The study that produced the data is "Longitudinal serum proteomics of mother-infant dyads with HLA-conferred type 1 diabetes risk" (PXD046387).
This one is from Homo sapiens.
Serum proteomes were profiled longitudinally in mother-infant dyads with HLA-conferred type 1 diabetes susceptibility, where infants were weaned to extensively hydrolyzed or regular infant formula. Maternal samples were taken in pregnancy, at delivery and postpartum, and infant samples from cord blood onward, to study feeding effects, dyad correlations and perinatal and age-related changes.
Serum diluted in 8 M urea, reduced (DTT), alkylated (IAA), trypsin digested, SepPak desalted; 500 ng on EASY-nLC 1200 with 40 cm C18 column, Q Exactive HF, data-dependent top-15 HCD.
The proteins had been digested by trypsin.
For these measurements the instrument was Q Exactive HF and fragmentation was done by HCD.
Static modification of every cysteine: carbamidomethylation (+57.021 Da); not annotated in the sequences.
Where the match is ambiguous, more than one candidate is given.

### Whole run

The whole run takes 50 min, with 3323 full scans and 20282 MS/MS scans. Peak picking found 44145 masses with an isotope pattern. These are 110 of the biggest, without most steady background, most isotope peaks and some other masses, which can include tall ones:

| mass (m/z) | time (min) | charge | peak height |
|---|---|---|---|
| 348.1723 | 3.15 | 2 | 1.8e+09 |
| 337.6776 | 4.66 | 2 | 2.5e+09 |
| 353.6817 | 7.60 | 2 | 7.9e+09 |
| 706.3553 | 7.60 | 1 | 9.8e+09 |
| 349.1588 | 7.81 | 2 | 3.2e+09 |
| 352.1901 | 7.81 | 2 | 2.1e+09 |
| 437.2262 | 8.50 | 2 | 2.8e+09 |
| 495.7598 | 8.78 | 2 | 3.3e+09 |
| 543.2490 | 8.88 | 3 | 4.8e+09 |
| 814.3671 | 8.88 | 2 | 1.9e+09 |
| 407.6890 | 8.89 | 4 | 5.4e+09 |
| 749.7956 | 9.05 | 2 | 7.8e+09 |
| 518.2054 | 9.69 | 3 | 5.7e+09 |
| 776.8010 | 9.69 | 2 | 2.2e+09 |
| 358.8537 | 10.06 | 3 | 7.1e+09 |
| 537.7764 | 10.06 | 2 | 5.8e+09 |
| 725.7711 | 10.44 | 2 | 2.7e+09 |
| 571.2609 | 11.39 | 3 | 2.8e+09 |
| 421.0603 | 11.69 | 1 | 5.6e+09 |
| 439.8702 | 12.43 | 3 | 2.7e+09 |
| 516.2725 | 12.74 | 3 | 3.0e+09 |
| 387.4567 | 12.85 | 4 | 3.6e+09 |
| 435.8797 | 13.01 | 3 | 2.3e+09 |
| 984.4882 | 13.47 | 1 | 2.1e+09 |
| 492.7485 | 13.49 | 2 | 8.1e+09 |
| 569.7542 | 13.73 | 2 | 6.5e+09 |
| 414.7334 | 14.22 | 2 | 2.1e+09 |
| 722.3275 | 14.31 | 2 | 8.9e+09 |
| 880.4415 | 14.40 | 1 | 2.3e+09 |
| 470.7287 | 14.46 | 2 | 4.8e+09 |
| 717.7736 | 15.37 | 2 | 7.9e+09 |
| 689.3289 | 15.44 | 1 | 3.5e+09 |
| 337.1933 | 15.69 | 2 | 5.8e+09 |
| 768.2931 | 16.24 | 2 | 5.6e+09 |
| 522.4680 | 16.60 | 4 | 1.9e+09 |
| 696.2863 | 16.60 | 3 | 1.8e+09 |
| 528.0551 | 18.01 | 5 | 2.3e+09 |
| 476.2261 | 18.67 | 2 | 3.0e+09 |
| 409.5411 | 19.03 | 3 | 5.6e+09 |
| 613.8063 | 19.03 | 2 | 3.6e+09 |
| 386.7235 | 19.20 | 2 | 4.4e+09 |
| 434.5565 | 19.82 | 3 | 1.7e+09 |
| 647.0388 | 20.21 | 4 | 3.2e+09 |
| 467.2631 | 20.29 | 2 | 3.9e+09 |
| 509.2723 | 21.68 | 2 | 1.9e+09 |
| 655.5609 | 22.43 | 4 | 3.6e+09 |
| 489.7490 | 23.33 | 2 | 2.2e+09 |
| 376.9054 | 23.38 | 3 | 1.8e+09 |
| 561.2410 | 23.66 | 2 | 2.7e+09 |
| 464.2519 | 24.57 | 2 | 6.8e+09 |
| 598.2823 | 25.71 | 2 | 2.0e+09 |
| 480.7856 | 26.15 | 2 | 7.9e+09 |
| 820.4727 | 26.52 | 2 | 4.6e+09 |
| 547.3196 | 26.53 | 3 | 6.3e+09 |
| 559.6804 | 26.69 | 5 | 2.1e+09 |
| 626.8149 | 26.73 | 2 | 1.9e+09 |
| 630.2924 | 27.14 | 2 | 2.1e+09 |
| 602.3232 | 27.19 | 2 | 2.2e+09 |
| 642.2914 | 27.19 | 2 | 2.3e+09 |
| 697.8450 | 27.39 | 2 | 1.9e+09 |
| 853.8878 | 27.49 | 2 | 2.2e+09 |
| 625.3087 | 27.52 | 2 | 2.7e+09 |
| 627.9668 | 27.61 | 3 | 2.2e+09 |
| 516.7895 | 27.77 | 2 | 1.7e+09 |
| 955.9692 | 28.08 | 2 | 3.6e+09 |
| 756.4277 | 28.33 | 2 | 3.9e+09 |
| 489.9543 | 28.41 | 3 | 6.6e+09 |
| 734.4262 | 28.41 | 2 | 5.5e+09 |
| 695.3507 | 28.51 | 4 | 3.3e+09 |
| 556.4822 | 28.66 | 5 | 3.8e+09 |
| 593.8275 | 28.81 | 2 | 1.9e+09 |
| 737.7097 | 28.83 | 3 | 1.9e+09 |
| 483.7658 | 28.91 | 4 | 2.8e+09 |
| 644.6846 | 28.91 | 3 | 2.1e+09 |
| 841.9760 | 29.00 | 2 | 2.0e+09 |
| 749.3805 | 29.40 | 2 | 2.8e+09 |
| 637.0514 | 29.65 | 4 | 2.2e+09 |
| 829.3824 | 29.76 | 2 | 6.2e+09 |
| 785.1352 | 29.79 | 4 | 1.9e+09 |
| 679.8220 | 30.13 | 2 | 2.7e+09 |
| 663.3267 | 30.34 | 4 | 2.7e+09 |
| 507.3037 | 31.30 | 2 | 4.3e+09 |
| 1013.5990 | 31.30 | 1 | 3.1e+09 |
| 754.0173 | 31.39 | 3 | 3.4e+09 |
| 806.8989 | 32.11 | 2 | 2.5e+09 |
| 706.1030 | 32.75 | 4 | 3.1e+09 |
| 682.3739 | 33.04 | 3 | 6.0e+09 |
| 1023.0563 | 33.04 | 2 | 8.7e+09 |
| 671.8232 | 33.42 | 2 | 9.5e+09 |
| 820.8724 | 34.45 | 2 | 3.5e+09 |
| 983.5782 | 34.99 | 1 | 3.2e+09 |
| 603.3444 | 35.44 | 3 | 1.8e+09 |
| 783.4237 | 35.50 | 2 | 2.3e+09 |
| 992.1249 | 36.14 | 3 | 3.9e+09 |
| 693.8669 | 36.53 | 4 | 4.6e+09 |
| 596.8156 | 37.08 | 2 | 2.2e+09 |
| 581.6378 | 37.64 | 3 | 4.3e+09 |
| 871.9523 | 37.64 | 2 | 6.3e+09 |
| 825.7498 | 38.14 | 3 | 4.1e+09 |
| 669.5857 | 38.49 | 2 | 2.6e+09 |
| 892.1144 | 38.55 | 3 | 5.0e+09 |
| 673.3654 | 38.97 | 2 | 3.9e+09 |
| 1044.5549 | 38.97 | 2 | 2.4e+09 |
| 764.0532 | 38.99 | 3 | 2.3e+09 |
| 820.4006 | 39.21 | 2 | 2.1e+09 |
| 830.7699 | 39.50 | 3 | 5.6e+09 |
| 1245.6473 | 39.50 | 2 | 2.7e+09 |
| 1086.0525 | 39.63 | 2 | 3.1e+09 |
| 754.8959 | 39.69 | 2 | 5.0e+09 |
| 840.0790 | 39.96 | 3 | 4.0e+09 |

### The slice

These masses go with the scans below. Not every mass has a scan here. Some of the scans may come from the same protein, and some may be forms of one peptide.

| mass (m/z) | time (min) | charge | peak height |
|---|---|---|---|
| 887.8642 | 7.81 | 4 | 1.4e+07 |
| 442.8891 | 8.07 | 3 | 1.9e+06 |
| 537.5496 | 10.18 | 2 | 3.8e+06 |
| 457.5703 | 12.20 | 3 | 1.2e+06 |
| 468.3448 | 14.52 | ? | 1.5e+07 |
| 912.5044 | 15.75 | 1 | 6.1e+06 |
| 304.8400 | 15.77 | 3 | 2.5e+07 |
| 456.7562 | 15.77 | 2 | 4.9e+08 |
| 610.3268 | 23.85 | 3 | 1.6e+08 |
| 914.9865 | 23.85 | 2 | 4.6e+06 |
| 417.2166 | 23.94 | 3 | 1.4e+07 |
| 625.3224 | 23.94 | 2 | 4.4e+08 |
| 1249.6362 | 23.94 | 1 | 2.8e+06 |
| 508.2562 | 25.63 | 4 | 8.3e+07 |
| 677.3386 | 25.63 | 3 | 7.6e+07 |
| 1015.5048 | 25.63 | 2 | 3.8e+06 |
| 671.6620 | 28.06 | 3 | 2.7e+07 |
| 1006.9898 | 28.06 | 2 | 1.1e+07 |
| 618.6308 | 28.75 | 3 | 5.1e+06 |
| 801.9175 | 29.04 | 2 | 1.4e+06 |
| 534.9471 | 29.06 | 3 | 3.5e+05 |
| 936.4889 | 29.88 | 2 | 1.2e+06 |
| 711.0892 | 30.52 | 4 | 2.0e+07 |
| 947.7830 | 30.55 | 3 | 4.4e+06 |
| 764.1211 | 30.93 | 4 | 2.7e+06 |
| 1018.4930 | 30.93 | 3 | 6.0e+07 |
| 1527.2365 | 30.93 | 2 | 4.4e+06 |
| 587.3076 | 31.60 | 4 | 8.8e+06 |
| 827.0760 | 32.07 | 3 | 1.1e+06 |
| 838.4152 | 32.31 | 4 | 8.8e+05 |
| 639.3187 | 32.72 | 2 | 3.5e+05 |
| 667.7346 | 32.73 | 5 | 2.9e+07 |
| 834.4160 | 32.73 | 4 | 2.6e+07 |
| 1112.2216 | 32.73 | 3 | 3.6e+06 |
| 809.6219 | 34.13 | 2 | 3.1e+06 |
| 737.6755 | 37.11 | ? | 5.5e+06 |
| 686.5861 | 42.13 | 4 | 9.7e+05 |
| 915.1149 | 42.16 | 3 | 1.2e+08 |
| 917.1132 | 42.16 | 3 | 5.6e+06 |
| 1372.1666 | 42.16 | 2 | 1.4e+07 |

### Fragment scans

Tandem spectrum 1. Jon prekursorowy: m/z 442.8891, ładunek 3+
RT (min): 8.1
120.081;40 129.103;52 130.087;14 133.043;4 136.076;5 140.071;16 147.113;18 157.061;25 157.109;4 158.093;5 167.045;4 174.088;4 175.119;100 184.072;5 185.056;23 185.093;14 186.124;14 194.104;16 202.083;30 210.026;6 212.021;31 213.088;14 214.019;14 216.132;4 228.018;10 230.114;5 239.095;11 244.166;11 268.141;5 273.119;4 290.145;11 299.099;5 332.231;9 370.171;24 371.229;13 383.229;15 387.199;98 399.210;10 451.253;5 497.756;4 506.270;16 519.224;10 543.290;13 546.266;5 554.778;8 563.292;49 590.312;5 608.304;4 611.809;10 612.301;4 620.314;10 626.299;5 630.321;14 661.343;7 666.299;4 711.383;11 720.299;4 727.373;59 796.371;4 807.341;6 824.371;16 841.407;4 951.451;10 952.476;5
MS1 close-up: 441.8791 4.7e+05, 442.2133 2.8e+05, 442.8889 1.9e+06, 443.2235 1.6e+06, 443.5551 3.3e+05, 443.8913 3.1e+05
Peptide matches:
#1 SNNQRPSGVPDR (near certain, 99%)
Annotated peaks:
175.119: y1
387.199: y3
727.373: y7
563.292: y10^2
202.083: b2
370.171: y3-17
185.056: b2-17
194.104: y3^2
824.371: b8-17
506.270: y9^2
213.088: int. PD
630.321: y6
185.093: int. PS
543.290: y5
290.145: y2
620.314: y11^2
399.210: int. NQR
554.778: y10-17^2
184.072: b2-18
299.099: b3-17
158.093: y1-17
497.756: y9-17^2
157.109: y1-18
174.088: a2
273.119: y2-17

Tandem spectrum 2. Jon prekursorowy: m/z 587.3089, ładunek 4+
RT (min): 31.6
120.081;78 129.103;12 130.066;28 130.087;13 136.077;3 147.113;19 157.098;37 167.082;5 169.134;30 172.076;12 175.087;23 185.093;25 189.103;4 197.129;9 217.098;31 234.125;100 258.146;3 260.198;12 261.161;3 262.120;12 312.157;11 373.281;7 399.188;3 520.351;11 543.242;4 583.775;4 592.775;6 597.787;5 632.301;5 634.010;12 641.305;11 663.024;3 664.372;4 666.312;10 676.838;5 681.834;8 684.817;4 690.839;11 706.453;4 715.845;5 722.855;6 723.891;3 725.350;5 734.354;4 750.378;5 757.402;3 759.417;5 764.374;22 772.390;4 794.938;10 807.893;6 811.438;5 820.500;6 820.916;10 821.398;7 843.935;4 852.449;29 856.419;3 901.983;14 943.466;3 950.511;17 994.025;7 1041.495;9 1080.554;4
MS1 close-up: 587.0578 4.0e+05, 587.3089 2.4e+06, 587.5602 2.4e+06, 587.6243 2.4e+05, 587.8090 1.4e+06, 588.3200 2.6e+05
Peptide matches:
#1 NFPSPVDAAFRQ[+0.9840]GHNSVFLIK selected as M+1 (likely, 70%)
#2 NFPSPVDAAFRQGHN[+0.9840]SVFLIK selected as M+1 (long shot, 20%)
Annotated peaks for the leading candidate:
234.125: a2
120.081: Imm-F
157.098: int. PS-28
169.134: int. PV-28
852.449: y15^2
185.093: int. PS
147.113: y1
950.511: y17^2
901.983: y16^2
130.087: y1-17
634.010: y17^3
129.103: y1-18
262.120: b2
260.198: y2
520.351: y4
312.157: int. PVD
794.938: y14^2
197.129: int. PV
994.025: y18^2
373.281: y3
820.500: y7
167.082: int. PS-18
759.417: y13^2
706.453: y6
843.935: y15-17^2
399.188: int. SPVD
261.161: int. FL
663.024: y18^3

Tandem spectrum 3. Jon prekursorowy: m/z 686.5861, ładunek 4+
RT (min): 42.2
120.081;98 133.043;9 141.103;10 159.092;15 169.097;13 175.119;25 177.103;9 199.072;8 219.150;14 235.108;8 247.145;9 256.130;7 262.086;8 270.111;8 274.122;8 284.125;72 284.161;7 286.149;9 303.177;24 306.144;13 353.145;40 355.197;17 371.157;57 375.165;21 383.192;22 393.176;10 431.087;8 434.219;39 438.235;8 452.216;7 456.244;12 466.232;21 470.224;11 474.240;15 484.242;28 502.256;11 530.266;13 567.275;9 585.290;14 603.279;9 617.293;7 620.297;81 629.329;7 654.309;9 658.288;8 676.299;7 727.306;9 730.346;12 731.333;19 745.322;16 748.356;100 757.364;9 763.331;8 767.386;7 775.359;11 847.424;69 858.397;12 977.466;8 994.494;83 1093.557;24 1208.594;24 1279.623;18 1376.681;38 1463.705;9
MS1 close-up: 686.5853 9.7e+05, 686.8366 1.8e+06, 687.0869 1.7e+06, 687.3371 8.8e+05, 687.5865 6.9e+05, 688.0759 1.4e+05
Peptide matches:
#1 ESATITCLVTGFSPADVFVQWMQR (near certain, 99%)
Annotated peaks:
748.356: y5
120.081: Imm-F
994.494: y7
620.297: y4
284.125: int. PAD
847.424: y6
371.157: b4-18
434.219: y3
1376.681: y11
484.242: b5-18
175.119: y1
1093.557: y8
1208.594: y9
303.177: y2
383.192: int. PADV
731.333: y5-17
1279.623: y10
745.322: b7-18
159.092: Imm-W
474.240: int. TCLV
585.290: b6-18
219.150: int. VF-28
169.097: int. PA
306.144: int. TGF
530.266: int. PADVF
858.397: b8-18
502.256: b5
141.103: int. PA-28
393.176: int. TGFS
1463.705: y12
286.149: y2-17
247.145: int. VF
133.043: Imm-C(cam)
274.122: int. CL
763.331: b7
199.072: b2-18
262.086: int. TC
235.108: int. FS
977.466: y7-17
270.111: b3-18
629.329: int. PADVFV
256.130: int. SPA

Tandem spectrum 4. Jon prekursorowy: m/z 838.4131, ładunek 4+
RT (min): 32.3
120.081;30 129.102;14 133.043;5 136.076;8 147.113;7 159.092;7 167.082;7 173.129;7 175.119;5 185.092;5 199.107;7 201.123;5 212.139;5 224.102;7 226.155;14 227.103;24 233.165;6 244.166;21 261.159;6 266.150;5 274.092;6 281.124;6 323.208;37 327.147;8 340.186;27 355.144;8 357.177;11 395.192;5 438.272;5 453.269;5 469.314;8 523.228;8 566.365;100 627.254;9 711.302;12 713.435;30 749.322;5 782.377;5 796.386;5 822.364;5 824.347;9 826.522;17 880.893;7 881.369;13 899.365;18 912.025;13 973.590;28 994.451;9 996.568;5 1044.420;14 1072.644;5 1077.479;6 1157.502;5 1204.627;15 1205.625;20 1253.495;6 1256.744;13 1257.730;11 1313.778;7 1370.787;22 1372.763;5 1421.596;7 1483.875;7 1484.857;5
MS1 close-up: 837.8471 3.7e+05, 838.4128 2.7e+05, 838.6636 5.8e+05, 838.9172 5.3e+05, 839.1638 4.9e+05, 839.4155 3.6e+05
Peptide matches:
#1 SCDKTHTCPPCP[+15.9949]APELLGGPSVFLFPPKPK (long shot, 10%)
#2 SCDKTHTCP[+15.9949]PCPAPELLGGPSVFLFPPKPK (long shot, 10%)
#3 SCDKTHTCPP[+15.9949]CPAPELLGGPSVFLFPPKPK (long shot, 10%)
#4 SCDKTH[+15.9949]TCPPCPAPELLGGPSVFLFPPKPK (long shot, 5%)
#5 anything else (likely, 65%)
The peaks do not settle the modification site.
Annotated peaks for the leading candidate:
566.365: y5
323.208: int. PPK
120.081: Imm-F
713.435: y6
973.590: y8
340.186: int. PEL
227.103: int. PE
1370.787: y13
244.166: y2
826.522: y7
226.155: y2-18
129.102: y1-18
912.025: y17^2
1256.744: y11
469.314: y4
355.144: int. CPP
199.107: int. PE-28
1483.875: y14
1313.778: y12
147.113: y1
233.165: int. FL-28
261.159: int. FL
185.092: int. P[+15.9949]A
453.269: int. PELL
133.043: Imm-C(cam)
1072.644: y9

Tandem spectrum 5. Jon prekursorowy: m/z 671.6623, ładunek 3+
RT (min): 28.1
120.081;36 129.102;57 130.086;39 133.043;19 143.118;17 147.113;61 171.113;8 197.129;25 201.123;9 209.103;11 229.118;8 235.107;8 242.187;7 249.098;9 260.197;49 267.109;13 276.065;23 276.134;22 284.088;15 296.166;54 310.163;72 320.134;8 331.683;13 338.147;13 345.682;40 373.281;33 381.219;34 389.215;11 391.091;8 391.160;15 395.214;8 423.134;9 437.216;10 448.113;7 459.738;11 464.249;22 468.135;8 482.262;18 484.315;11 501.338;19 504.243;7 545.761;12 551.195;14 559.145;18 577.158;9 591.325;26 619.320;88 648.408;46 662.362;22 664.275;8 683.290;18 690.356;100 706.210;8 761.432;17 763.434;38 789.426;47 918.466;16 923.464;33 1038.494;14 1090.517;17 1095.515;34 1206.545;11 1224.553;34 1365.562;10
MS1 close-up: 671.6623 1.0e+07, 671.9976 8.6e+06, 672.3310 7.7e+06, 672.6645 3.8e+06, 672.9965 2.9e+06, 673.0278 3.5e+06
Peptide matches:
#1 [-17.0265]-QLKEHAVEGDCDFQLLK (near certain, 99%)
Annotated peaks:
690.356: b6
619.320: b5
310.163: b5^2
147.113: y1
129.102: y1-18
260.197: y2
789.426: b7
648.408: y5
345.682: b6^2
130.086: y1-17
763.434: y6
120.081: Imm-F
1095.515: y9
1224.553: y10
923.464: y7
373.281: y3
591.325: a5
197.129: a2
276.065: int. DC
464.249: b4-18
276.134: int. FQ
662.362: a6
133.043: Imm-C(cam)
501.338: y4
482.262: b4
683.290: b12^2
761.432: a7
1090.517: b10
143.118: int. AV-28
918.466: b8
391.160: int. DFQ
551.195: int. CDFQ
1038.494: y8
338.147: int. EHA
267.109: int. EH
545.761: b10^2
484.315: y4-17
459.738: b8^2
389.215: int. FQL
1206.545: y10-18
209.103: int. HA
1365.562: b12
437.216: int. EHAV
201.123: int. VE-28
423.134: int. CDF
249.098: int. EH-18
395.214: b7^2
229.118: int. VE
391.091: int. DCD
320.134: int. EHA-18
171.113: int. AV
504.243: int. DFQL
242.187: y2-18
448.113: int. GDCD

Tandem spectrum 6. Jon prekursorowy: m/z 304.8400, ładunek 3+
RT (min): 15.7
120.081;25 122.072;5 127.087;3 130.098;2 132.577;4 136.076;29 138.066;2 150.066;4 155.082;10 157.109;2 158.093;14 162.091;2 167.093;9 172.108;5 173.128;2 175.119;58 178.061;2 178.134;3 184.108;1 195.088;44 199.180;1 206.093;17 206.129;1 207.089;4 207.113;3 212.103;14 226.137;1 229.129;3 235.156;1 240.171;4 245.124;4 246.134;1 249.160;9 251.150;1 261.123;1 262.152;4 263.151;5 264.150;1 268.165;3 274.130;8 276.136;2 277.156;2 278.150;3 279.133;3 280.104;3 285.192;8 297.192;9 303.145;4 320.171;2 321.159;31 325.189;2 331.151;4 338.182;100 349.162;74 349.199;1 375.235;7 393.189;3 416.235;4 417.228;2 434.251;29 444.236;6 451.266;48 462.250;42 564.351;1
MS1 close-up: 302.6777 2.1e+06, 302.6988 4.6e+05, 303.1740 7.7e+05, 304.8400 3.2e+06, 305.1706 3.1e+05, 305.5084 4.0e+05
Peptide matches:
#1 HGPGLIYR (near certain, 99%)
Annotated peaks:
338.182: y2
349.162: b4
175.119: y1
451.266: y3
195.088: b2
462.250: b5
321.159: y2-17
136.076: Imm-Y
434.251: a5
158.093: y1-17
212.103: int. GPG
155.082: int. GP
167.093: a2
249.160: int. IY-28
274.130: b3-18
444.236: b5-18
331.151: b4-18
127.087: int. GP-28
268.165: int. PGL
157.109: y1-18
277.156: int. IY
320.171: y2-18
325.189: int. GPGL
564.351: y4
226.137: y3^2

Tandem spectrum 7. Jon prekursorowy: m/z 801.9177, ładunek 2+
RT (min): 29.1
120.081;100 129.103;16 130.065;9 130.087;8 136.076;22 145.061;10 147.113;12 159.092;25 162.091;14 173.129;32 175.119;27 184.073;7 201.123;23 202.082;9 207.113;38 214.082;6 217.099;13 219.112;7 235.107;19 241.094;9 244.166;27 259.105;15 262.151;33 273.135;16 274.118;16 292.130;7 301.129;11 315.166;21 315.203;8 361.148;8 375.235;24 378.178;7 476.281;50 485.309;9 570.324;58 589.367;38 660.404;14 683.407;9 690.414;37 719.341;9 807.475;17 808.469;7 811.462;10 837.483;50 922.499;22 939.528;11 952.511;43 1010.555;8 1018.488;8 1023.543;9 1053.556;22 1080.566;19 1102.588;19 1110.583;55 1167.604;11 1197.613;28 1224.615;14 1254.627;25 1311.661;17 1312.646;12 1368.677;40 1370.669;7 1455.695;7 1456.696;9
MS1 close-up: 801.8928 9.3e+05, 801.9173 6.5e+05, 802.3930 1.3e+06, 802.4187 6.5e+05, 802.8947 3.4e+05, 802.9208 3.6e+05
Peptide matches:
#1 TVNWYQQLPGTAPK (near certain, 99%)
Annotated peaks:
570.324: y6
173.129: a2
244.166: y2
159.092: Imm-W
201.123: b2
922.499: y9-17
136.076: Imm-Y
315.166: b3
1102.588: y10
129.103: y1-18
147.113: y1
939.528: y9
811.462: y8
683.407: y7
130.087: y1-17
315.203: y3

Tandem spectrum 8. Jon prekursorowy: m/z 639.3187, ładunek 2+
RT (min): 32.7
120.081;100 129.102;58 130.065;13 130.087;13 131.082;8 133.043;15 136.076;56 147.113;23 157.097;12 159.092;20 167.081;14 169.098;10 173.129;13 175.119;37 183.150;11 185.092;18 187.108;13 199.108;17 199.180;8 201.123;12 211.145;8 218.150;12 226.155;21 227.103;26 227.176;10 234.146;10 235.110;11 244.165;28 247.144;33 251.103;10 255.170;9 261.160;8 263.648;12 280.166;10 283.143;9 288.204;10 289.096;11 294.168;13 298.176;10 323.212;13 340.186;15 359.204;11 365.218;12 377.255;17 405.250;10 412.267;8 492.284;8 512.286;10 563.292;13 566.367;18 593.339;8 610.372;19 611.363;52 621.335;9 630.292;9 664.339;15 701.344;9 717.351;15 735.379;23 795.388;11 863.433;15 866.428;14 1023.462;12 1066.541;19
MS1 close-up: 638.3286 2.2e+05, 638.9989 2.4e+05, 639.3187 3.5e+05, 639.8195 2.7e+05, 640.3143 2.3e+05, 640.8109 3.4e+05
Peptide matches:
#1 [+27.9949]-LICQATGFSPR (very likely, 85%)
#2 anything else (long shot, 15%)
Annotated peaks:
120.081: Imm-F
175.119: y1
735.379: y7
133.043: Imm-C(cam)
664.339: y6
863.433: y8
563.292: y5
1023.462: y9
359.204: y3
227.176: a2
255.170: b2

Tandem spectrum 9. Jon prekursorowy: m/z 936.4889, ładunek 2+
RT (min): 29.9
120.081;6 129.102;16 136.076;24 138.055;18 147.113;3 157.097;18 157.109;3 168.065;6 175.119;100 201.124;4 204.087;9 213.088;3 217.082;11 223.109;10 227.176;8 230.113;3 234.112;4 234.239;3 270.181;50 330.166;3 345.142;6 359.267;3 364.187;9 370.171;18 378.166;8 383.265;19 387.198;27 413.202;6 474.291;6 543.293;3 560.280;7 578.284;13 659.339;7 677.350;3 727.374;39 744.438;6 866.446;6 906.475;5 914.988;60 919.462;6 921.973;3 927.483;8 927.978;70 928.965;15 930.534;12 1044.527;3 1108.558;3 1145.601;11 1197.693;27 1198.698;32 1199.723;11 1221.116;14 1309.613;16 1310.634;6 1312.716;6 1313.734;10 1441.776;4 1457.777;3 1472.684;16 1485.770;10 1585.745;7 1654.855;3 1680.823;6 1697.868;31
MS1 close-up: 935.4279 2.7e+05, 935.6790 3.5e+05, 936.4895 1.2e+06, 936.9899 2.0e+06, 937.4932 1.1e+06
Peptide matches:
#1 [+43.0058]-LLIYSNNQRPSGVPDR (toss-up, 40%)
#2 anything else (toss-up, 60%)
Annotated peaks:
175.119: y1
927.978: precursor-17^2
270.181: b2
727.374: y7
1697.868: b15
387.198: y3
136.076: Imm-Y
383.265: b3
157.097: b1
370.171: y3-17
1472.684: y13-17
1309.613: y12-17
129.102: a1
1145.601: b9
1485.770: b13
364.187: int. IYS
227.176: int. LI
927.483: precursor-18^2
866.446: y8-17
1680.823: b15-17
543.293: y5
157.109: y1-18
213.088: int. PD
1108.558: y10-17

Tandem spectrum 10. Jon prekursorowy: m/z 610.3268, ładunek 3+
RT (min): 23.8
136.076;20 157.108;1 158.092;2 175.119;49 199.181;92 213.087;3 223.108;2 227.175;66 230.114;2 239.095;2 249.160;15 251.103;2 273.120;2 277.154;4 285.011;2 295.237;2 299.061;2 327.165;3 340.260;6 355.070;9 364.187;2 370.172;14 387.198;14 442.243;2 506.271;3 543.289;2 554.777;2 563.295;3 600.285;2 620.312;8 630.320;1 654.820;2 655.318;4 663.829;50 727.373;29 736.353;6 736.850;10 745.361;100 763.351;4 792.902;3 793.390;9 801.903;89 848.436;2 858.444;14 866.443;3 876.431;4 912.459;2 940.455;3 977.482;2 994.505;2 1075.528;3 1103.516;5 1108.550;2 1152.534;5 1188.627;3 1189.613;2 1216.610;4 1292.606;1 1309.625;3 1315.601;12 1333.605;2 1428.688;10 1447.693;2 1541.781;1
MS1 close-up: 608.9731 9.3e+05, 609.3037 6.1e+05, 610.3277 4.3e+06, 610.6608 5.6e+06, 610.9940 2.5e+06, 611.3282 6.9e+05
Relative to scan 1, this peptide measures about 502.31 Da heavier. Recurring here: scan 1's y1, y3, y5, y6, y7, y9^2, y10^2 and y11^2.
Peptide matches:
#1 LLIYSNNQRPSGVPDR (near certain, 99%)
Annotated peaks:
745.361: y13^2
199.181: a2
801.903: y14^2
227.175: b2
663.829: y12^2
175.119: y1
727.373: y7
136.076: Imm-Y
249.160: int. IY-28
387.198: y3
370.172: y3-17
858.444: y15^2
736.850: y13-17^2
793.390: y14-17^2
620.312: y11^2
340.260: b3
736.353: y13-18^2
277.154: int. IY
655.318: y12-17^2
1309.625: y12-17
792.902: y14-18^2
563.295: y10^2
866.443: y8-17
213.087: int. PD
506.271: y9^2
442.243: y8^2
543.289: y5
158.092: y1-17
994.505: y9-17
273.120: y2-17
554.777: y10-17^2
1108.550: y10-17
364.187: y7^2
251.103: int. YS
223.108: int. YS-28
654.820: y12-18^2
157.108: y1-18
630.320: y6

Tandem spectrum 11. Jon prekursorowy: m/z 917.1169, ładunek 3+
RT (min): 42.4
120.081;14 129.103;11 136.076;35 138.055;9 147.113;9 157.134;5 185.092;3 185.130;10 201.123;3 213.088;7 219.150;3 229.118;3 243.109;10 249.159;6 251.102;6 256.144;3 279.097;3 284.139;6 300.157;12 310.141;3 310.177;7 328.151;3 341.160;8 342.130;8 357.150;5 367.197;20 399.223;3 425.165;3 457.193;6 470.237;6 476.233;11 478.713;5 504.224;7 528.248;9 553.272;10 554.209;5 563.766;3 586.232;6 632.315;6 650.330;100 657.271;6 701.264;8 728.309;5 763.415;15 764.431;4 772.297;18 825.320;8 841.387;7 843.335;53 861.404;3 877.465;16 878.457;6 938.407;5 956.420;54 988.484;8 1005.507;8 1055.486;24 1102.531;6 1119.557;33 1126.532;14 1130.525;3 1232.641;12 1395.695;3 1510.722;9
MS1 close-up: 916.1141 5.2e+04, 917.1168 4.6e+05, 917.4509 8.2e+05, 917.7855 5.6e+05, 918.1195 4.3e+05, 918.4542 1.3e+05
Peptide matches:
#1 DPETEEAALVAIDYINQNLPWGYK (near certain, 99%)
Annotated peaks:
650.330: y5
956.420: b9
843.335: b8
136.076: Imm-Y
1119.557: y9
1055.486: b10
367.197: y3
772.297: b7
877.465: y7
763.415: y6
1126.532: b11
300.157: int. AID
1232.641: y10
129.103: y1-18
243.109: int. NQ
553.272: y4
185.130: int. AL
147.113: y1
1510.722: y12
342.130: b3
701.264: b6
341.160: int. PWG
825.320: b8-18
1005.507: y8
988.484: y8-17
504.224: int. PWGY
213.088: b2
310.177: y2
251.102: int. DY-28
284.139: int. PW
1102.531: y9-17
657.271: int. PETEEA
586.232: int. PETEE
457.193: int. PETE
470.237: int. INQN
938.407: b9-18
157.134: int. AL-28
357.150: int. NQN
554.209: b5-18
201.123: int. ID-28
1395.695: y11
328.151: int. PET
425.165: b4-18
185.092: a2
256.144: int. PW-28
310.141: int. PET-18
399.223: int. VAID
279.097: int. DY
229.118: int. ID

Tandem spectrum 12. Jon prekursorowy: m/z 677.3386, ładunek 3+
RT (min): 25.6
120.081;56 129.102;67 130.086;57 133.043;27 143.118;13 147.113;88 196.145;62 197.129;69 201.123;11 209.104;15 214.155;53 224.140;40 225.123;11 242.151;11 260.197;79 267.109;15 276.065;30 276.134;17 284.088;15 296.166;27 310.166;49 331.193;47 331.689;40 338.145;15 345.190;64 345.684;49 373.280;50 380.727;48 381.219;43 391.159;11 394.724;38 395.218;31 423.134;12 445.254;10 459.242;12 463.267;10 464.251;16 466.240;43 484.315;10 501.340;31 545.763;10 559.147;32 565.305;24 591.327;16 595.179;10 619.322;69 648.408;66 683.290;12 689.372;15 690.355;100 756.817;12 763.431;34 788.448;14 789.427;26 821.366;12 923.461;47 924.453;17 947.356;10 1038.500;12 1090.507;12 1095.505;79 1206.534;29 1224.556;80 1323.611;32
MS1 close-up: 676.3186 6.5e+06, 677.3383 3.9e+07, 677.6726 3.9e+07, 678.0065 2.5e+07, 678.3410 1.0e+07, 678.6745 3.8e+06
Relative to scan 5, this peptide measures about 17.03 Da heavier. Recurring here: scan 5's y3, y4, y5, y6, y7, y8, y9 and y10.
Peptide matches:
#1 QLKEHAVEGDCDFQLLK (near certain, 99%)
Annotated peaks:
690.355: b6-17
147.113: y1
1224.556: y10
260.197: y2
1095.505: y9
619.322: b5-17
129.102: y1-18
648.408: y5
345.190: b6-18^2
130.086: y1-17
120.081: Imm-F
214.155: a2
373.280: y3
310.166: b5-17^2
345.684: b6-17^2
923.461: y7
466.240: int. KEHA
224.140: b2-18
394.724: b7-18^2
763.431: y6
1323.611: y11
501.340: y4
395.218: b7-17^2
276.065: int. DC
1206.534: y10-18
133.043: Imm-C(cam)
789.427: b7-17
276.134: int. FQ
689.372: b6-18
209.104: int. HA
338.145: int. EHA
267.109: int. EH
788.448: b7-18
683.290: b12-17^2
756.817: b13-17^2
459.242: b8-18^2
1090.507: b10-17
423.134: int. CDF
1038.500: y8
242.151: b2
225.123: b2-17
391.159: int. DFQ
545.763: b10-17^2
484.315: y4-17

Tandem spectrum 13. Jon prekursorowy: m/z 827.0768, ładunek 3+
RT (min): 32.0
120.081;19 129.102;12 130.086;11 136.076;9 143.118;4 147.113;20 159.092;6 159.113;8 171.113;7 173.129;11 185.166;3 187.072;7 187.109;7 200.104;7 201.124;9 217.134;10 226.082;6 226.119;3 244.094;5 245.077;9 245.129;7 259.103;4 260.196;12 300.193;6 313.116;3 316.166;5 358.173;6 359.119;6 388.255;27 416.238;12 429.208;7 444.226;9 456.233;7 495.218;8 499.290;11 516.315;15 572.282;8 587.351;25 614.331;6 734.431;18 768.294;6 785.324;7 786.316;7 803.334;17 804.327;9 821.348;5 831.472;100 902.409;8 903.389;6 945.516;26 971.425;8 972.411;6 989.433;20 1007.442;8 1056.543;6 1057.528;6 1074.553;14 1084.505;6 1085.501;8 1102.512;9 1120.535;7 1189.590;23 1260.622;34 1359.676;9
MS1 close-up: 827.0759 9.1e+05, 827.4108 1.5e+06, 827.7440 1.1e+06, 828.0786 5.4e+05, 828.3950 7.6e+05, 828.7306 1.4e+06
Peptide matches:
#1 VSNGAGTM[+15.9949]SVSLVADENPFAQGALK (near certain, 99%)
Annotated peaks:
831.472: y8
1260.622: y12
388.255: y4
945.516: y9
587.351: y6
1189.590: y11
147.113: y1
989.433: b11-18
120.081: Imm-F
734.431: y7
803.334: b9-18
516.315: y5
1074.553: y10
129.102: y1-18
416.238: y8^2
260.196: y2
499.290: y5-17
173.129: int. SL-28
130.086: y1-17
217.134: int. PF-28
444.226: int. PFAQ
245.077: int. DE
201.124: int. SL
1102.512: b12-18
804.327: b9-17
1359.676: y13
572.282: int. PFAQGA
159.113: a2
902.409: b10-18
1007.442: b11
187.072: int. AD
429.208: b5
1120.535: b12
171.113: int. VA
187.109: b2
200.104: int. AQ
245.129: int. PF
1057.528: y10-17
226.082: int. EN-18
300.193: int. VSL
359.119: int. DEN
1056.543: y10-18
903.389: b10-17
358.173: b4
821.348: b9
244.094: int. EN
316.166: int. PFA
259.103: int. SNG
143.118: int. VA-28

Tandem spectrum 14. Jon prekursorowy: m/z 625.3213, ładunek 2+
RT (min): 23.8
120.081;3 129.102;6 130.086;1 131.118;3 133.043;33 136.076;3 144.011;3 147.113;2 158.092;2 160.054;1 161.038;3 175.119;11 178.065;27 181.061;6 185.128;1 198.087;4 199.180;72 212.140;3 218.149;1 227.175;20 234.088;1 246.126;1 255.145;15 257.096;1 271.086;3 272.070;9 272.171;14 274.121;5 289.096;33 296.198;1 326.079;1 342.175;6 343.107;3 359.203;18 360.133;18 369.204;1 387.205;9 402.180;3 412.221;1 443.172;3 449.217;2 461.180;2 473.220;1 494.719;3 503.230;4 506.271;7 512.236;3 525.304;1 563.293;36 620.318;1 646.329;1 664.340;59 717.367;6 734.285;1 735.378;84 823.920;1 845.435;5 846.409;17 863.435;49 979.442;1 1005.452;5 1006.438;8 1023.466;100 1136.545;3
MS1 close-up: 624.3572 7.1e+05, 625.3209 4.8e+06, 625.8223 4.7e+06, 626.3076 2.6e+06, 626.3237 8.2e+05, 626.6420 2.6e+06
Relative to scan 8, this peptide measures about 27.99 Da lighter. Shared peaks include scan 8's y1, y3, y5, y6, y7, y8 and y9. Moved by the same mass: that scan's b2 to 227.175.
Peptide matches:
#1 LICQATGFSPR (near certain, 99%)
Annotated peaks:
1023.466: y9
735.378: y7
199.180: a2
664.340: y6
863.435: y8
563.293: y5
289.096: int. CQ
133.043: Imm-C(cam)
227.175: b2
359.203: y3
360.133: int. CQA
846.409: y8-17
255.145: y2-17
272.171: y2
175.119: y1
387.205: b3
1006.438: y9-17
506.271: y4
717.367: y7-18
342.175: y3-17
274.121: int. IC
1005.452: y9-18
503.230: y9-18^2
512.236: y9^2
1136.545: y10
402.180: int. ICQ
120.081: Imm-F
461.180: int. CQAT
158.092: y1-17
473.220: int. ICQA
246.126: int. IC-28
646.329: y6-18

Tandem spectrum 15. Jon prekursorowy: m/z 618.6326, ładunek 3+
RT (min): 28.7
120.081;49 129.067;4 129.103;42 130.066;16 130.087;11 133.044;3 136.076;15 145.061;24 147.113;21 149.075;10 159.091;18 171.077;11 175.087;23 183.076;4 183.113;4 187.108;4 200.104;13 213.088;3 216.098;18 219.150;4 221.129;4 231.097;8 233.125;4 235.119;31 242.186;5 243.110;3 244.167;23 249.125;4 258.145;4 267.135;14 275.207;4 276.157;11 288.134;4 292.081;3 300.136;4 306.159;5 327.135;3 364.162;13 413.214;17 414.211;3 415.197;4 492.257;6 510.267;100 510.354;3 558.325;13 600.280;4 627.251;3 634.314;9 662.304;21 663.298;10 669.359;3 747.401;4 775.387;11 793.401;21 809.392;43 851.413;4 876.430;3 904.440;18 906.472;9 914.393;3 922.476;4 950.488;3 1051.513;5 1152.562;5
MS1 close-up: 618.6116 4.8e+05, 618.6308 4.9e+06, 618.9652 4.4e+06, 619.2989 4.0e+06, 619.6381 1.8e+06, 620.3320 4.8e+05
Peptide matches:
#1 SGAQATWTELPW[+15.9949]PHEK (toss-up, 60%)
#2 SGAQATWTELP[+15.9949]WPHEK (long shot, 10%)
#3 anything else (long shot, 30%)
The peaks do not settle the modification site.
Annotated peaks for the leading candidate:
510.267: y4
809.392: y6
129.103: y1-18
235.119: int. PH
145.061: b2
147.113: y1
159.091: Imm-W
216.098: b3
413.214: y3
130.066: y2-17^2
364.162: int. PHE
200.104: int. AQ
130.087: y1-17
276.157: y2
231.097: int. TE
492.257: y4-18
1152.562: y9
1051.513: y8
129.067: int. GA
288.134: int. TW
258.145: y2-18
922.476: y7
300.136: int. PW[+15.9949]
415.197: b5
213.088: int. TE-18
914.393: b9-18

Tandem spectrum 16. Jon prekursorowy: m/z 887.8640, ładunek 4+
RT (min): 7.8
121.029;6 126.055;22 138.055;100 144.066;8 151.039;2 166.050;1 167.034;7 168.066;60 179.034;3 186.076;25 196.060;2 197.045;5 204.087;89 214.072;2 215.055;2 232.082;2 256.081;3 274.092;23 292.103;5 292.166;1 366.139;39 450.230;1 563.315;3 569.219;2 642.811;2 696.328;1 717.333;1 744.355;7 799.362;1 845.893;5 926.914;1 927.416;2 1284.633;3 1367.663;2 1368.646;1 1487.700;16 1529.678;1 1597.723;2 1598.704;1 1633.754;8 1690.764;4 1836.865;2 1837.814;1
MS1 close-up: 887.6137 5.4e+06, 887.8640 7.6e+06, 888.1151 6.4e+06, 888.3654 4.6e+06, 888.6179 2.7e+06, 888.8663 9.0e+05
Peptide matches:
#1 YKN[+2262.8143]NSDISSTR selected as M+1 (very likely, 90%)
Annotated peaks:
138.055: oxonium HexNAc fragment
204.087: oxonium HexNAc
168.066: oxonium HexNAc-2H2O
366.139: oxonium HexHexNAc
186.076: oxonium HexNAc-H2O
274.092: oxonium NeuAc-H2O
1487.700: Y1
1633.754: Y1+Fuc
144.066: oxonium HexNAc fragment
744.355: Y1^2
845.893: Y2^2
292.103: oxonium NeuAc
1690.764: Y2
563.315: y5
1284.633: Y0
642.811: Y0^2
1836.865: Y2+Fuc
927.416: Y3^2 isotope
450.230: y4
926.914: Y3^2
292.166: b2

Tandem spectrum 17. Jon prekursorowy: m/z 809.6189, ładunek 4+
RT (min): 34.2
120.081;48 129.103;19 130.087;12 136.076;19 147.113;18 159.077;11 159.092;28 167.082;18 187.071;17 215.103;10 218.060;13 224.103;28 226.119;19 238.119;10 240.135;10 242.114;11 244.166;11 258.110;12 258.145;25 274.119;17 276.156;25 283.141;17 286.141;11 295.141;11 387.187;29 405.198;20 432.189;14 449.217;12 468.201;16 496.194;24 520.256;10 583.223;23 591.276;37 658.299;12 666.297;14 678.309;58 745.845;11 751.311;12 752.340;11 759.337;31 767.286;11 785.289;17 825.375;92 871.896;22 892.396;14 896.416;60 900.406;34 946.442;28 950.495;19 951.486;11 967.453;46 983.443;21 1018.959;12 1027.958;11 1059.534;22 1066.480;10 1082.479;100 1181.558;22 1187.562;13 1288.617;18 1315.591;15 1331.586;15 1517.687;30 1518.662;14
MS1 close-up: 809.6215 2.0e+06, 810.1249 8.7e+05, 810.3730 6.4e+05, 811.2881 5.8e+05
Peptide matches:
#1 DGWHSW[+15.9949]PIAHQWPQGPSAVDAAFSWEEK (likely, 75%)
#2 anything else (long shot, 25%)
Annotated peaks:
1082.479: y9
825.375: y6
896.416: y7
678.309: y5
120.081: Imm-F
967.453: y8
591.276: y4
900.406: b15^2
759.337: b12^2
1517.687: b12
387.187: y3-18
159.092: Imm-W
224.103: int. GPS-18
258.145: y2-18
276.156: y2
496.194: b4
583.223: b5
871.896: b14^2
1181.558: y10
983.443: b17-18^2
405.198: y3
226.119: int. PQ
129.103: y1-18
147.113: y1
187.071: int. DA
785.289: b6
283.141: int. PQG
274.119: int. SW
468.201: a4
1331.586: b11
666.297: b11^2
130.087: y1-17
1018.959: b18-18^2
258.110: int. DAA
242.114: int. GPS
767.286: b6-18
159.077: int. SA
286.141: int. AVD
1027.958: b18^2
1066.480: b9
215.103: int. VD

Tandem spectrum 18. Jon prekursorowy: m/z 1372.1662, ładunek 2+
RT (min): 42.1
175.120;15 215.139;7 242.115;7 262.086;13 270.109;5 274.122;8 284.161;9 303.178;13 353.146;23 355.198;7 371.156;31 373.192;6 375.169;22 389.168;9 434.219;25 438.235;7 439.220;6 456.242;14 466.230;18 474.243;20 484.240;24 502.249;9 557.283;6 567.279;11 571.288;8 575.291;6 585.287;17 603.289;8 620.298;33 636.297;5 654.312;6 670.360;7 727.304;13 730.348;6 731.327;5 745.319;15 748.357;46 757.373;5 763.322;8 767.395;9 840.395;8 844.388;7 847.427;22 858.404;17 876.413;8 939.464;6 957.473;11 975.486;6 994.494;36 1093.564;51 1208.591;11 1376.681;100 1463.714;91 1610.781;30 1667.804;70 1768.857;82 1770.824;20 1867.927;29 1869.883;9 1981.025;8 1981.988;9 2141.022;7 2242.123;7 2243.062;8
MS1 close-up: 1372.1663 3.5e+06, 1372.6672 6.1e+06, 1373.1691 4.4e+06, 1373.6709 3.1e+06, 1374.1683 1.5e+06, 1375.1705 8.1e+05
The same neutral mass as scan 3, at another charge and at about the same time. Recurring here: scan 3's y4, y5, y6, y7, y8, y9, y11 and y12.
Peptide matches:
#1 ESATITCLVTGFSPADVFVQWMQR (near certain, 99%)
Annotated peaks:
1376.681: y11
1463.714: y12
1768.857: y15
1667.804: y14
1093.564: y8
748.357: y5
994.494: y7
620.298: y4
371.156: b4-18
1610.781: y13
1867.927: y16
434.219: y3
484.240: b5-18
375.169: int. ITC
847.427: y6
585.287: b6-18
858.404: b8-18
175.120: y1
745.319: b7-18
262.086: int. TC
303.178: y2
957.473: b9-18
1208.591: y9
389.168: b4
502.249: b5
274.122: int. CL
876.413: b8
215.139: int. TI
2141.022: y18
373.192: int. CLV
975.486: b9
270.109: b3-18
731.327: y5-17

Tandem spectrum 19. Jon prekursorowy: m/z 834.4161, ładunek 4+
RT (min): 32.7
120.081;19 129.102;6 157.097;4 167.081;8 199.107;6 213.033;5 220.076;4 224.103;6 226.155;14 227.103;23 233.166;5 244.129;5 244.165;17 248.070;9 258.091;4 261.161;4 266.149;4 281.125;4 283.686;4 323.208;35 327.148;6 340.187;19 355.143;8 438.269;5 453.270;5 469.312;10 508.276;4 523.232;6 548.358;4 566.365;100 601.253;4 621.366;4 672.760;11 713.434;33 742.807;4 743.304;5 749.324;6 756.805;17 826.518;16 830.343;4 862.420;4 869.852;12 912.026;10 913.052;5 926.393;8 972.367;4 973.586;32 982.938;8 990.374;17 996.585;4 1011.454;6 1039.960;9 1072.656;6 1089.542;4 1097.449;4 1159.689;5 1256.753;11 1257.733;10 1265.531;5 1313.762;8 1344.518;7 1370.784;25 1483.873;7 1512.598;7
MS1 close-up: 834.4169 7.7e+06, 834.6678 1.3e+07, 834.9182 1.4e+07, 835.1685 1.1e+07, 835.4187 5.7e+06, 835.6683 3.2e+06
Peptide matches:
#1 SCDKTHTCPPCPAPELLGGPSVFLFPPKPK (near certain, 99%)
Annotated peaks:
566.365: y5
323.208: int. PPK
713.434: y6
973.586: y8
1370.784: y13
227.103: int. PE
120.081: Imm-F
340.187: int. PEL
990.374: b8
756.805: b13^2
244.165: y2
826.518: y7
226.155: y2-18
869.852: b15^2
672.760: b11^2
912.026: y17^2
469.312: y4
248.070: b2
1039.960: b19^2
926.393: b16^2
1313.762: y12
355.143: int. CPP
982.938: b17^2
1483.873: y14
1512.598: b13
1344.518: b11
1072.656: y9
1011.454: b18^2
129.102: y1-18
523.232: int. PPCPA
199.107: int. PE-28
1159.689: y10
233.166: int. FL-28
244.129: int. DK
453.270: int. PELL
972.367: b8-18
283.686: y5^2
266.149: int. PAP
508.276: int. PAPEL
830.343: b7
261.161: int. FL
220.076: a2
258.091: int. CP

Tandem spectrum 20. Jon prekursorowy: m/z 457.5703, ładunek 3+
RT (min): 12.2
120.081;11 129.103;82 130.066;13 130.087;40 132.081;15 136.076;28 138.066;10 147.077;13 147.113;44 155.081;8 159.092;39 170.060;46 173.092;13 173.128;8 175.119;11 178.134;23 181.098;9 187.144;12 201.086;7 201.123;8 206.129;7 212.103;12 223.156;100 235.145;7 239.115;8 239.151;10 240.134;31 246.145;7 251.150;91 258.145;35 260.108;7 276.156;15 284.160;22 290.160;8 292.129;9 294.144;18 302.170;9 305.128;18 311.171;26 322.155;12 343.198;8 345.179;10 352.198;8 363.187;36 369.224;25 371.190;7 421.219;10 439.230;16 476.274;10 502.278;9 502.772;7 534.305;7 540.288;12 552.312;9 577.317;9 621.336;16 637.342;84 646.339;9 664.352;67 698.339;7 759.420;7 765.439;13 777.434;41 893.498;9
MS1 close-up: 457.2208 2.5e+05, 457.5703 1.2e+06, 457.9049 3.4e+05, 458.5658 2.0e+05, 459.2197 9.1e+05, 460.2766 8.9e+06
Peptide matches:
#1 WYQQKPGNPPR (near certain, 99%)
Annotated peaks:
637.342: y6
159.092: Imm-W
136.076: Imm-Y
369.224: y3
765.439: y7
540.288: y5
322.155: a2
175.119: y1
893.498: y8
352.198: y3-17
502.772: y9-17^2

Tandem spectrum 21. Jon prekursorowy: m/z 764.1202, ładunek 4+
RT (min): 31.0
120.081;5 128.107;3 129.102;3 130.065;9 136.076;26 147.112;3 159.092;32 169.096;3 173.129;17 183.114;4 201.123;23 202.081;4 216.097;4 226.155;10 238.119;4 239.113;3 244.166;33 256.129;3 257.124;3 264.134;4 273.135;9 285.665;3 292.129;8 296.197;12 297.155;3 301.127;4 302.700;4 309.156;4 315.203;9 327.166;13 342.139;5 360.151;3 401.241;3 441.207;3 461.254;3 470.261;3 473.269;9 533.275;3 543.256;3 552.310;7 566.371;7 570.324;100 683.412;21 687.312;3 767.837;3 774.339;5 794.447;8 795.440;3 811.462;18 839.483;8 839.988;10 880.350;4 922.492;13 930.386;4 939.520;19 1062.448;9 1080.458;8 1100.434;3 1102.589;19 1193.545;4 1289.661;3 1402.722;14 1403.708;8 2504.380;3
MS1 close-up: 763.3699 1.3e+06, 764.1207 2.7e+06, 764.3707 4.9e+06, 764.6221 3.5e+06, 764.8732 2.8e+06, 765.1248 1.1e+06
Against scan 7, this peptide measures about 1450.63 Da heavier. Shared peaks include that scan's y1, y2, y3, y6, y7, y8, y9 and y10.
Peptide matches:
#1 VTISCSGSSSNIGSNTVNWYQQLPGTAPK (near certain, 99%)
Annotated peaks:
570.324: y6
244.166: y2
159.092: Imm-W
136.076: Imm-Y
201.123: b2
683.412: y7
1102.589: y10
939.520: y9
811.462: y8
173.129: a2
1402.722: y12
327.166: int. PGTA
922.492: y9-17
296.197: b3-18
226.155: y2-18
1062.448: b11-18
315.203: y3
473.269: y5
273.135: int. NW-28
794.447: y8-17
1080.458: b11
292.129: int. YQ
552.310: y6-18
774.339: b8-18
264.134: int. YQ-28
301.127: int. NW
202.081: int. SN
183.114: b2-18
238.119: int. PGT-18
1193.545: b12
216.097: int. NT
129.102: y1-18
360.151: int. GSNT
687.312: b7-18
257.124: int. QQ
256.129: int. PGT
401.241: b4
470.261: y9^2
285.665: y6^2
147.112: y1
461.254: y9-18^2
543.256: b5-18
533.275: int. YQQL
169.096: int. AP

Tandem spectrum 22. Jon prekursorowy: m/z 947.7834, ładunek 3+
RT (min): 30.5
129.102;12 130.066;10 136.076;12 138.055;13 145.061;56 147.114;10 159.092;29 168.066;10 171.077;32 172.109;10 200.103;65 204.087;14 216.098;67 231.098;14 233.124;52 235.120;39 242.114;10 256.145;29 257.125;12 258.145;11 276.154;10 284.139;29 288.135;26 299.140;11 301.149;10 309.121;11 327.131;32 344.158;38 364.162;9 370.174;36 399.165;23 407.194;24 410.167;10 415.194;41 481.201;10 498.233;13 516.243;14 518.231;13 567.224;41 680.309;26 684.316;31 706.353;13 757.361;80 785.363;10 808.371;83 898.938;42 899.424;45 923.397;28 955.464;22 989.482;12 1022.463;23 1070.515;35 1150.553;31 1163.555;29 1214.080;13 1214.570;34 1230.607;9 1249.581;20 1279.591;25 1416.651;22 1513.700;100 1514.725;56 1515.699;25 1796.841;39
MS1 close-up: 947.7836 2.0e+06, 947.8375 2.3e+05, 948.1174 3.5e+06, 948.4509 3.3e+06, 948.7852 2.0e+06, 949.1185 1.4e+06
Peptide matches:
#1 SGAQATWTELPWPHEKVDGALCMEK (near certain, 99%)
Annotated peaks:
1513.700: y13
808.371: y7
757.361: y13^2
216.098: b3
200.103: int. AQ
145.061: b2
898.938: y15^2
567.224: y4
415.194: b5
235.120: int. PH
1796.841: y15
344.158: b4
1070.515: y18^2
327.131: b4-17
684.316: b7-18
1150.553: y10
159.092: Imm-W
284.139: int. PW
1163.555: y19^2
256.145: int. PW-28
923.397: y8
680.309: y5
288.135: int. TW
1279.591: y11
407.194: y3
1022.463: y9
955.464: y16^2
1416.651: y12
1249.581: y21^2
231.098: int. TE
516.243: b6
498.233: b6-18
1214.080: y20^2
706.353: int. PHEKVD
257.125: int. GAQ
129.102: y1-18
258.145: y2-18
130.066: y2-17^2
785.363: b8-18
301.149: int. QAT
172.109: int. AQ-28
147.114: y1
276.154: y2
364.162: int. PHE

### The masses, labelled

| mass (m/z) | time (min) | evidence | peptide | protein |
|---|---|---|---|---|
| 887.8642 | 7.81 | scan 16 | YKN[+2262.8143]NSDISSTR selected as M+1 | IGHM |
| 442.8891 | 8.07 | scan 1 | SNNQRPSGVPDR | IGLV1-44 (or a close relative) |
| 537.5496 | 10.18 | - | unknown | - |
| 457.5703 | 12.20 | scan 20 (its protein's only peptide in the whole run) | WYQQKPGNPPR | IGLV5-52 (rests on one peptide) |
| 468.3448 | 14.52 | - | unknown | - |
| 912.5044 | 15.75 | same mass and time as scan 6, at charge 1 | HGPGLIYR | AHSG |
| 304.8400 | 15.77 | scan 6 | HGPGLIYR | AHSG |
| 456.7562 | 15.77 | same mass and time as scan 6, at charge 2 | HGPGLIYR | AHSG |
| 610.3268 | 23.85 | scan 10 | LLIYSNNQRPSGVPDR | IGLV1-44 (or a close relative) |
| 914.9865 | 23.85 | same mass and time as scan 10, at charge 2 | LLIYSNNQRPSGVPDR | IGLV1-44 (or a close relative) |
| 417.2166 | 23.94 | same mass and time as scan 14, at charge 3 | LICQATGFSPR | IGHM (or a close relative) |
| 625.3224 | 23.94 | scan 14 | LICQATGFSPR | IGHM (or a close relative) |
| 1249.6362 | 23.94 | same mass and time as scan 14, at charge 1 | LICQATGFSPR | IGHM (or a close relative) |
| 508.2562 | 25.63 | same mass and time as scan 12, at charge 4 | QLKEHAVEGDCDFQLLK | AHSG |
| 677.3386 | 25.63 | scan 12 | QLKEHAVEGDCDFQLLK | AHSG |
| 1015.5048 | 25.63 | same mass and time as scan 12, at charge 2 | QLKEHAVEGDCDFQLLK | AHSG |
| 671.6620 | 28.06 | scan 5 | [-17.0265]-QLKEHAVEGDCDFQLLK | AHSG |
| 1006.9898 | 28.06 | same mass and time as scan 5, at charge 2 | [-17.0265]-QLKEHAVEGDCDFQLLK | AHSG |
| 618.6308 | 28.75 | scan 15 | SGAQATWTELPW[+15.9949]PHEK (uncertain) | HPX, if the peptide is right |
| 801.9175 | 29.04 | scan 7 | TVNWYQQLPGTAPK | IGLV1-44 |
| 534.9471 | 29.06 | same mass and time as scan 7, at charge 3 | TVNWYQQLPGTAPK | IGLV1-44 |
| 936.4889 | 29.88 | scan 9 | [+43.0058]-LLIYSNNQRPSGVPDR (only a guess) | IGLV1-44 (or a close relative), if the peptide is right |
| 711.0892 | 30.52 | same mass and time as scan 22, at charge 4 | SGAQATWTELPWPHEKVDGALCMEK | HPX |
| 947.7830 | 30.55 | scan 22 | SGAQATWTELPWPHEKVDGALCMEK | HPX |
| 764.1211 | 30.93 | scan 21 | VTISCSGSSSNIGSNTVNWYQQLPGTAPK | IGLV1-44 |
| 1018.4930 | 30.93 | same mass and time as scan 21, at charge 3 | VTISCSGSSSNIGSNTVNWYQQLPGTAPK | IGLV1-44 |
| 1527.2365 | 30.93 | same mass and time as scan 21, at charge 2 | VTISCSGSSSNIGSNTVNWYQQLPGTAPK | IGLV1-44 |
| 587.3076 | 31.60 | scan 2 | NFPSPVDAAFRQ[+0.9840]GHNSVFLIK selected as M+1 (uncertain) | HPX |
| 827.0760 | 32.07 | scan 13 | VSNGAGTM[+15.9949]SVSLVADENPFAQGALK | GSN |
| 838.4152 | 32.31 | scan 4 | SCDKTHTCPPCP[+15.9949]APELLGGPSVFLFPPKPK (only a guess) | Immunoglobulin gamma-1 heavy chain (P0DOX5) (or a close relative), if the peptide is right |
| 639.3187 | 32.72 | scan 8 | [+27.9949]-LICQATGFSPR | IGHM (or a close relative) |
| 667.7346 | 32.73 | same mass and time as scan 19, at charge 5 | SCDKTHTCPPCPAPELLGGPSVFLFPPKPK | Immunoglobulin gamma-1 heavy chain (P0DOX5) (or a close relative) |
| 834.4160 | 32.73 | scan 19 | SCDKTHTCPPCPAPELLGGPSVFLFPPKPK | Immunoglobulin gamma-1 heavy chain (P0DOX5) (or a close relative) |
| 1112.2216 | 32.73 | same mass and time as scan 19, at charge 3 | SCDKTHTCPPCPAPELLGGPSVFLFPPKPK | Immunoglobulin gamma-1 heavy chain (P0DOX5) (or a close relative) |
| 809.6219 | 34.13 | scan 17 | DGWHSW[+15.9949]PIAHQWPQGPSAVDAAFSWEEK (uncertain) | HPX, if the peptide is right |
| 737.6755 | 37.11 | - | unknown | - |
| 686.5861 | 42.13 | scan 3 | ESATITCLVTGFSPADVFVQWMQR | IGHM (or a close relative) |
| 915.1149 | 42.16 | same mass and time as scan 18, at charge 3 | ESATITCLVTGFSPADVFVQWMQR | IGHM (or a close relative) |
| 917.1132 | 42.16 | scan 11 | DPETEEAALVAIDYINQNLPWGYK | AHSG |
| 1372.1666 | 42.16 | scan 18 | ESATITCLVTGFSPADVFVQWMQR | IGHM (or a close relative) |

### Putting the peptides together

- Scans 1, 7, 10 and 21: 4 peptides of Immunoglobulin lambda variable 1-44 (IGLV1-44, P01699). These scans cover residues 37-81 of its 117 residues. 2 of the peptides could also come from a close relative. Scan 9 may belong here too.
- Scans 2 and 22: 2 peptides of Hemopexin (HPX, P02790). These scans cover residues 92-112 and 387-411 of its 462 residues. Scans 15 and 17 may belong here too.
- Scans 3, 8, 14, 16 and 18: 3 peptides of Immunoglobulin heavy constant mu (IGHM, P01871). These scans cover residues 44-54, 132-142 and 345-368 of its 474 residues. 2 of the peptides could also come from a close relative.
- Scans 5, 6, 11 and 12: 3 peptides of Alpha-2-HS-glycoprotein (AHSG, P02765). These scans cover residues 21-28, 34-57 and 104-120 of its 367 residues.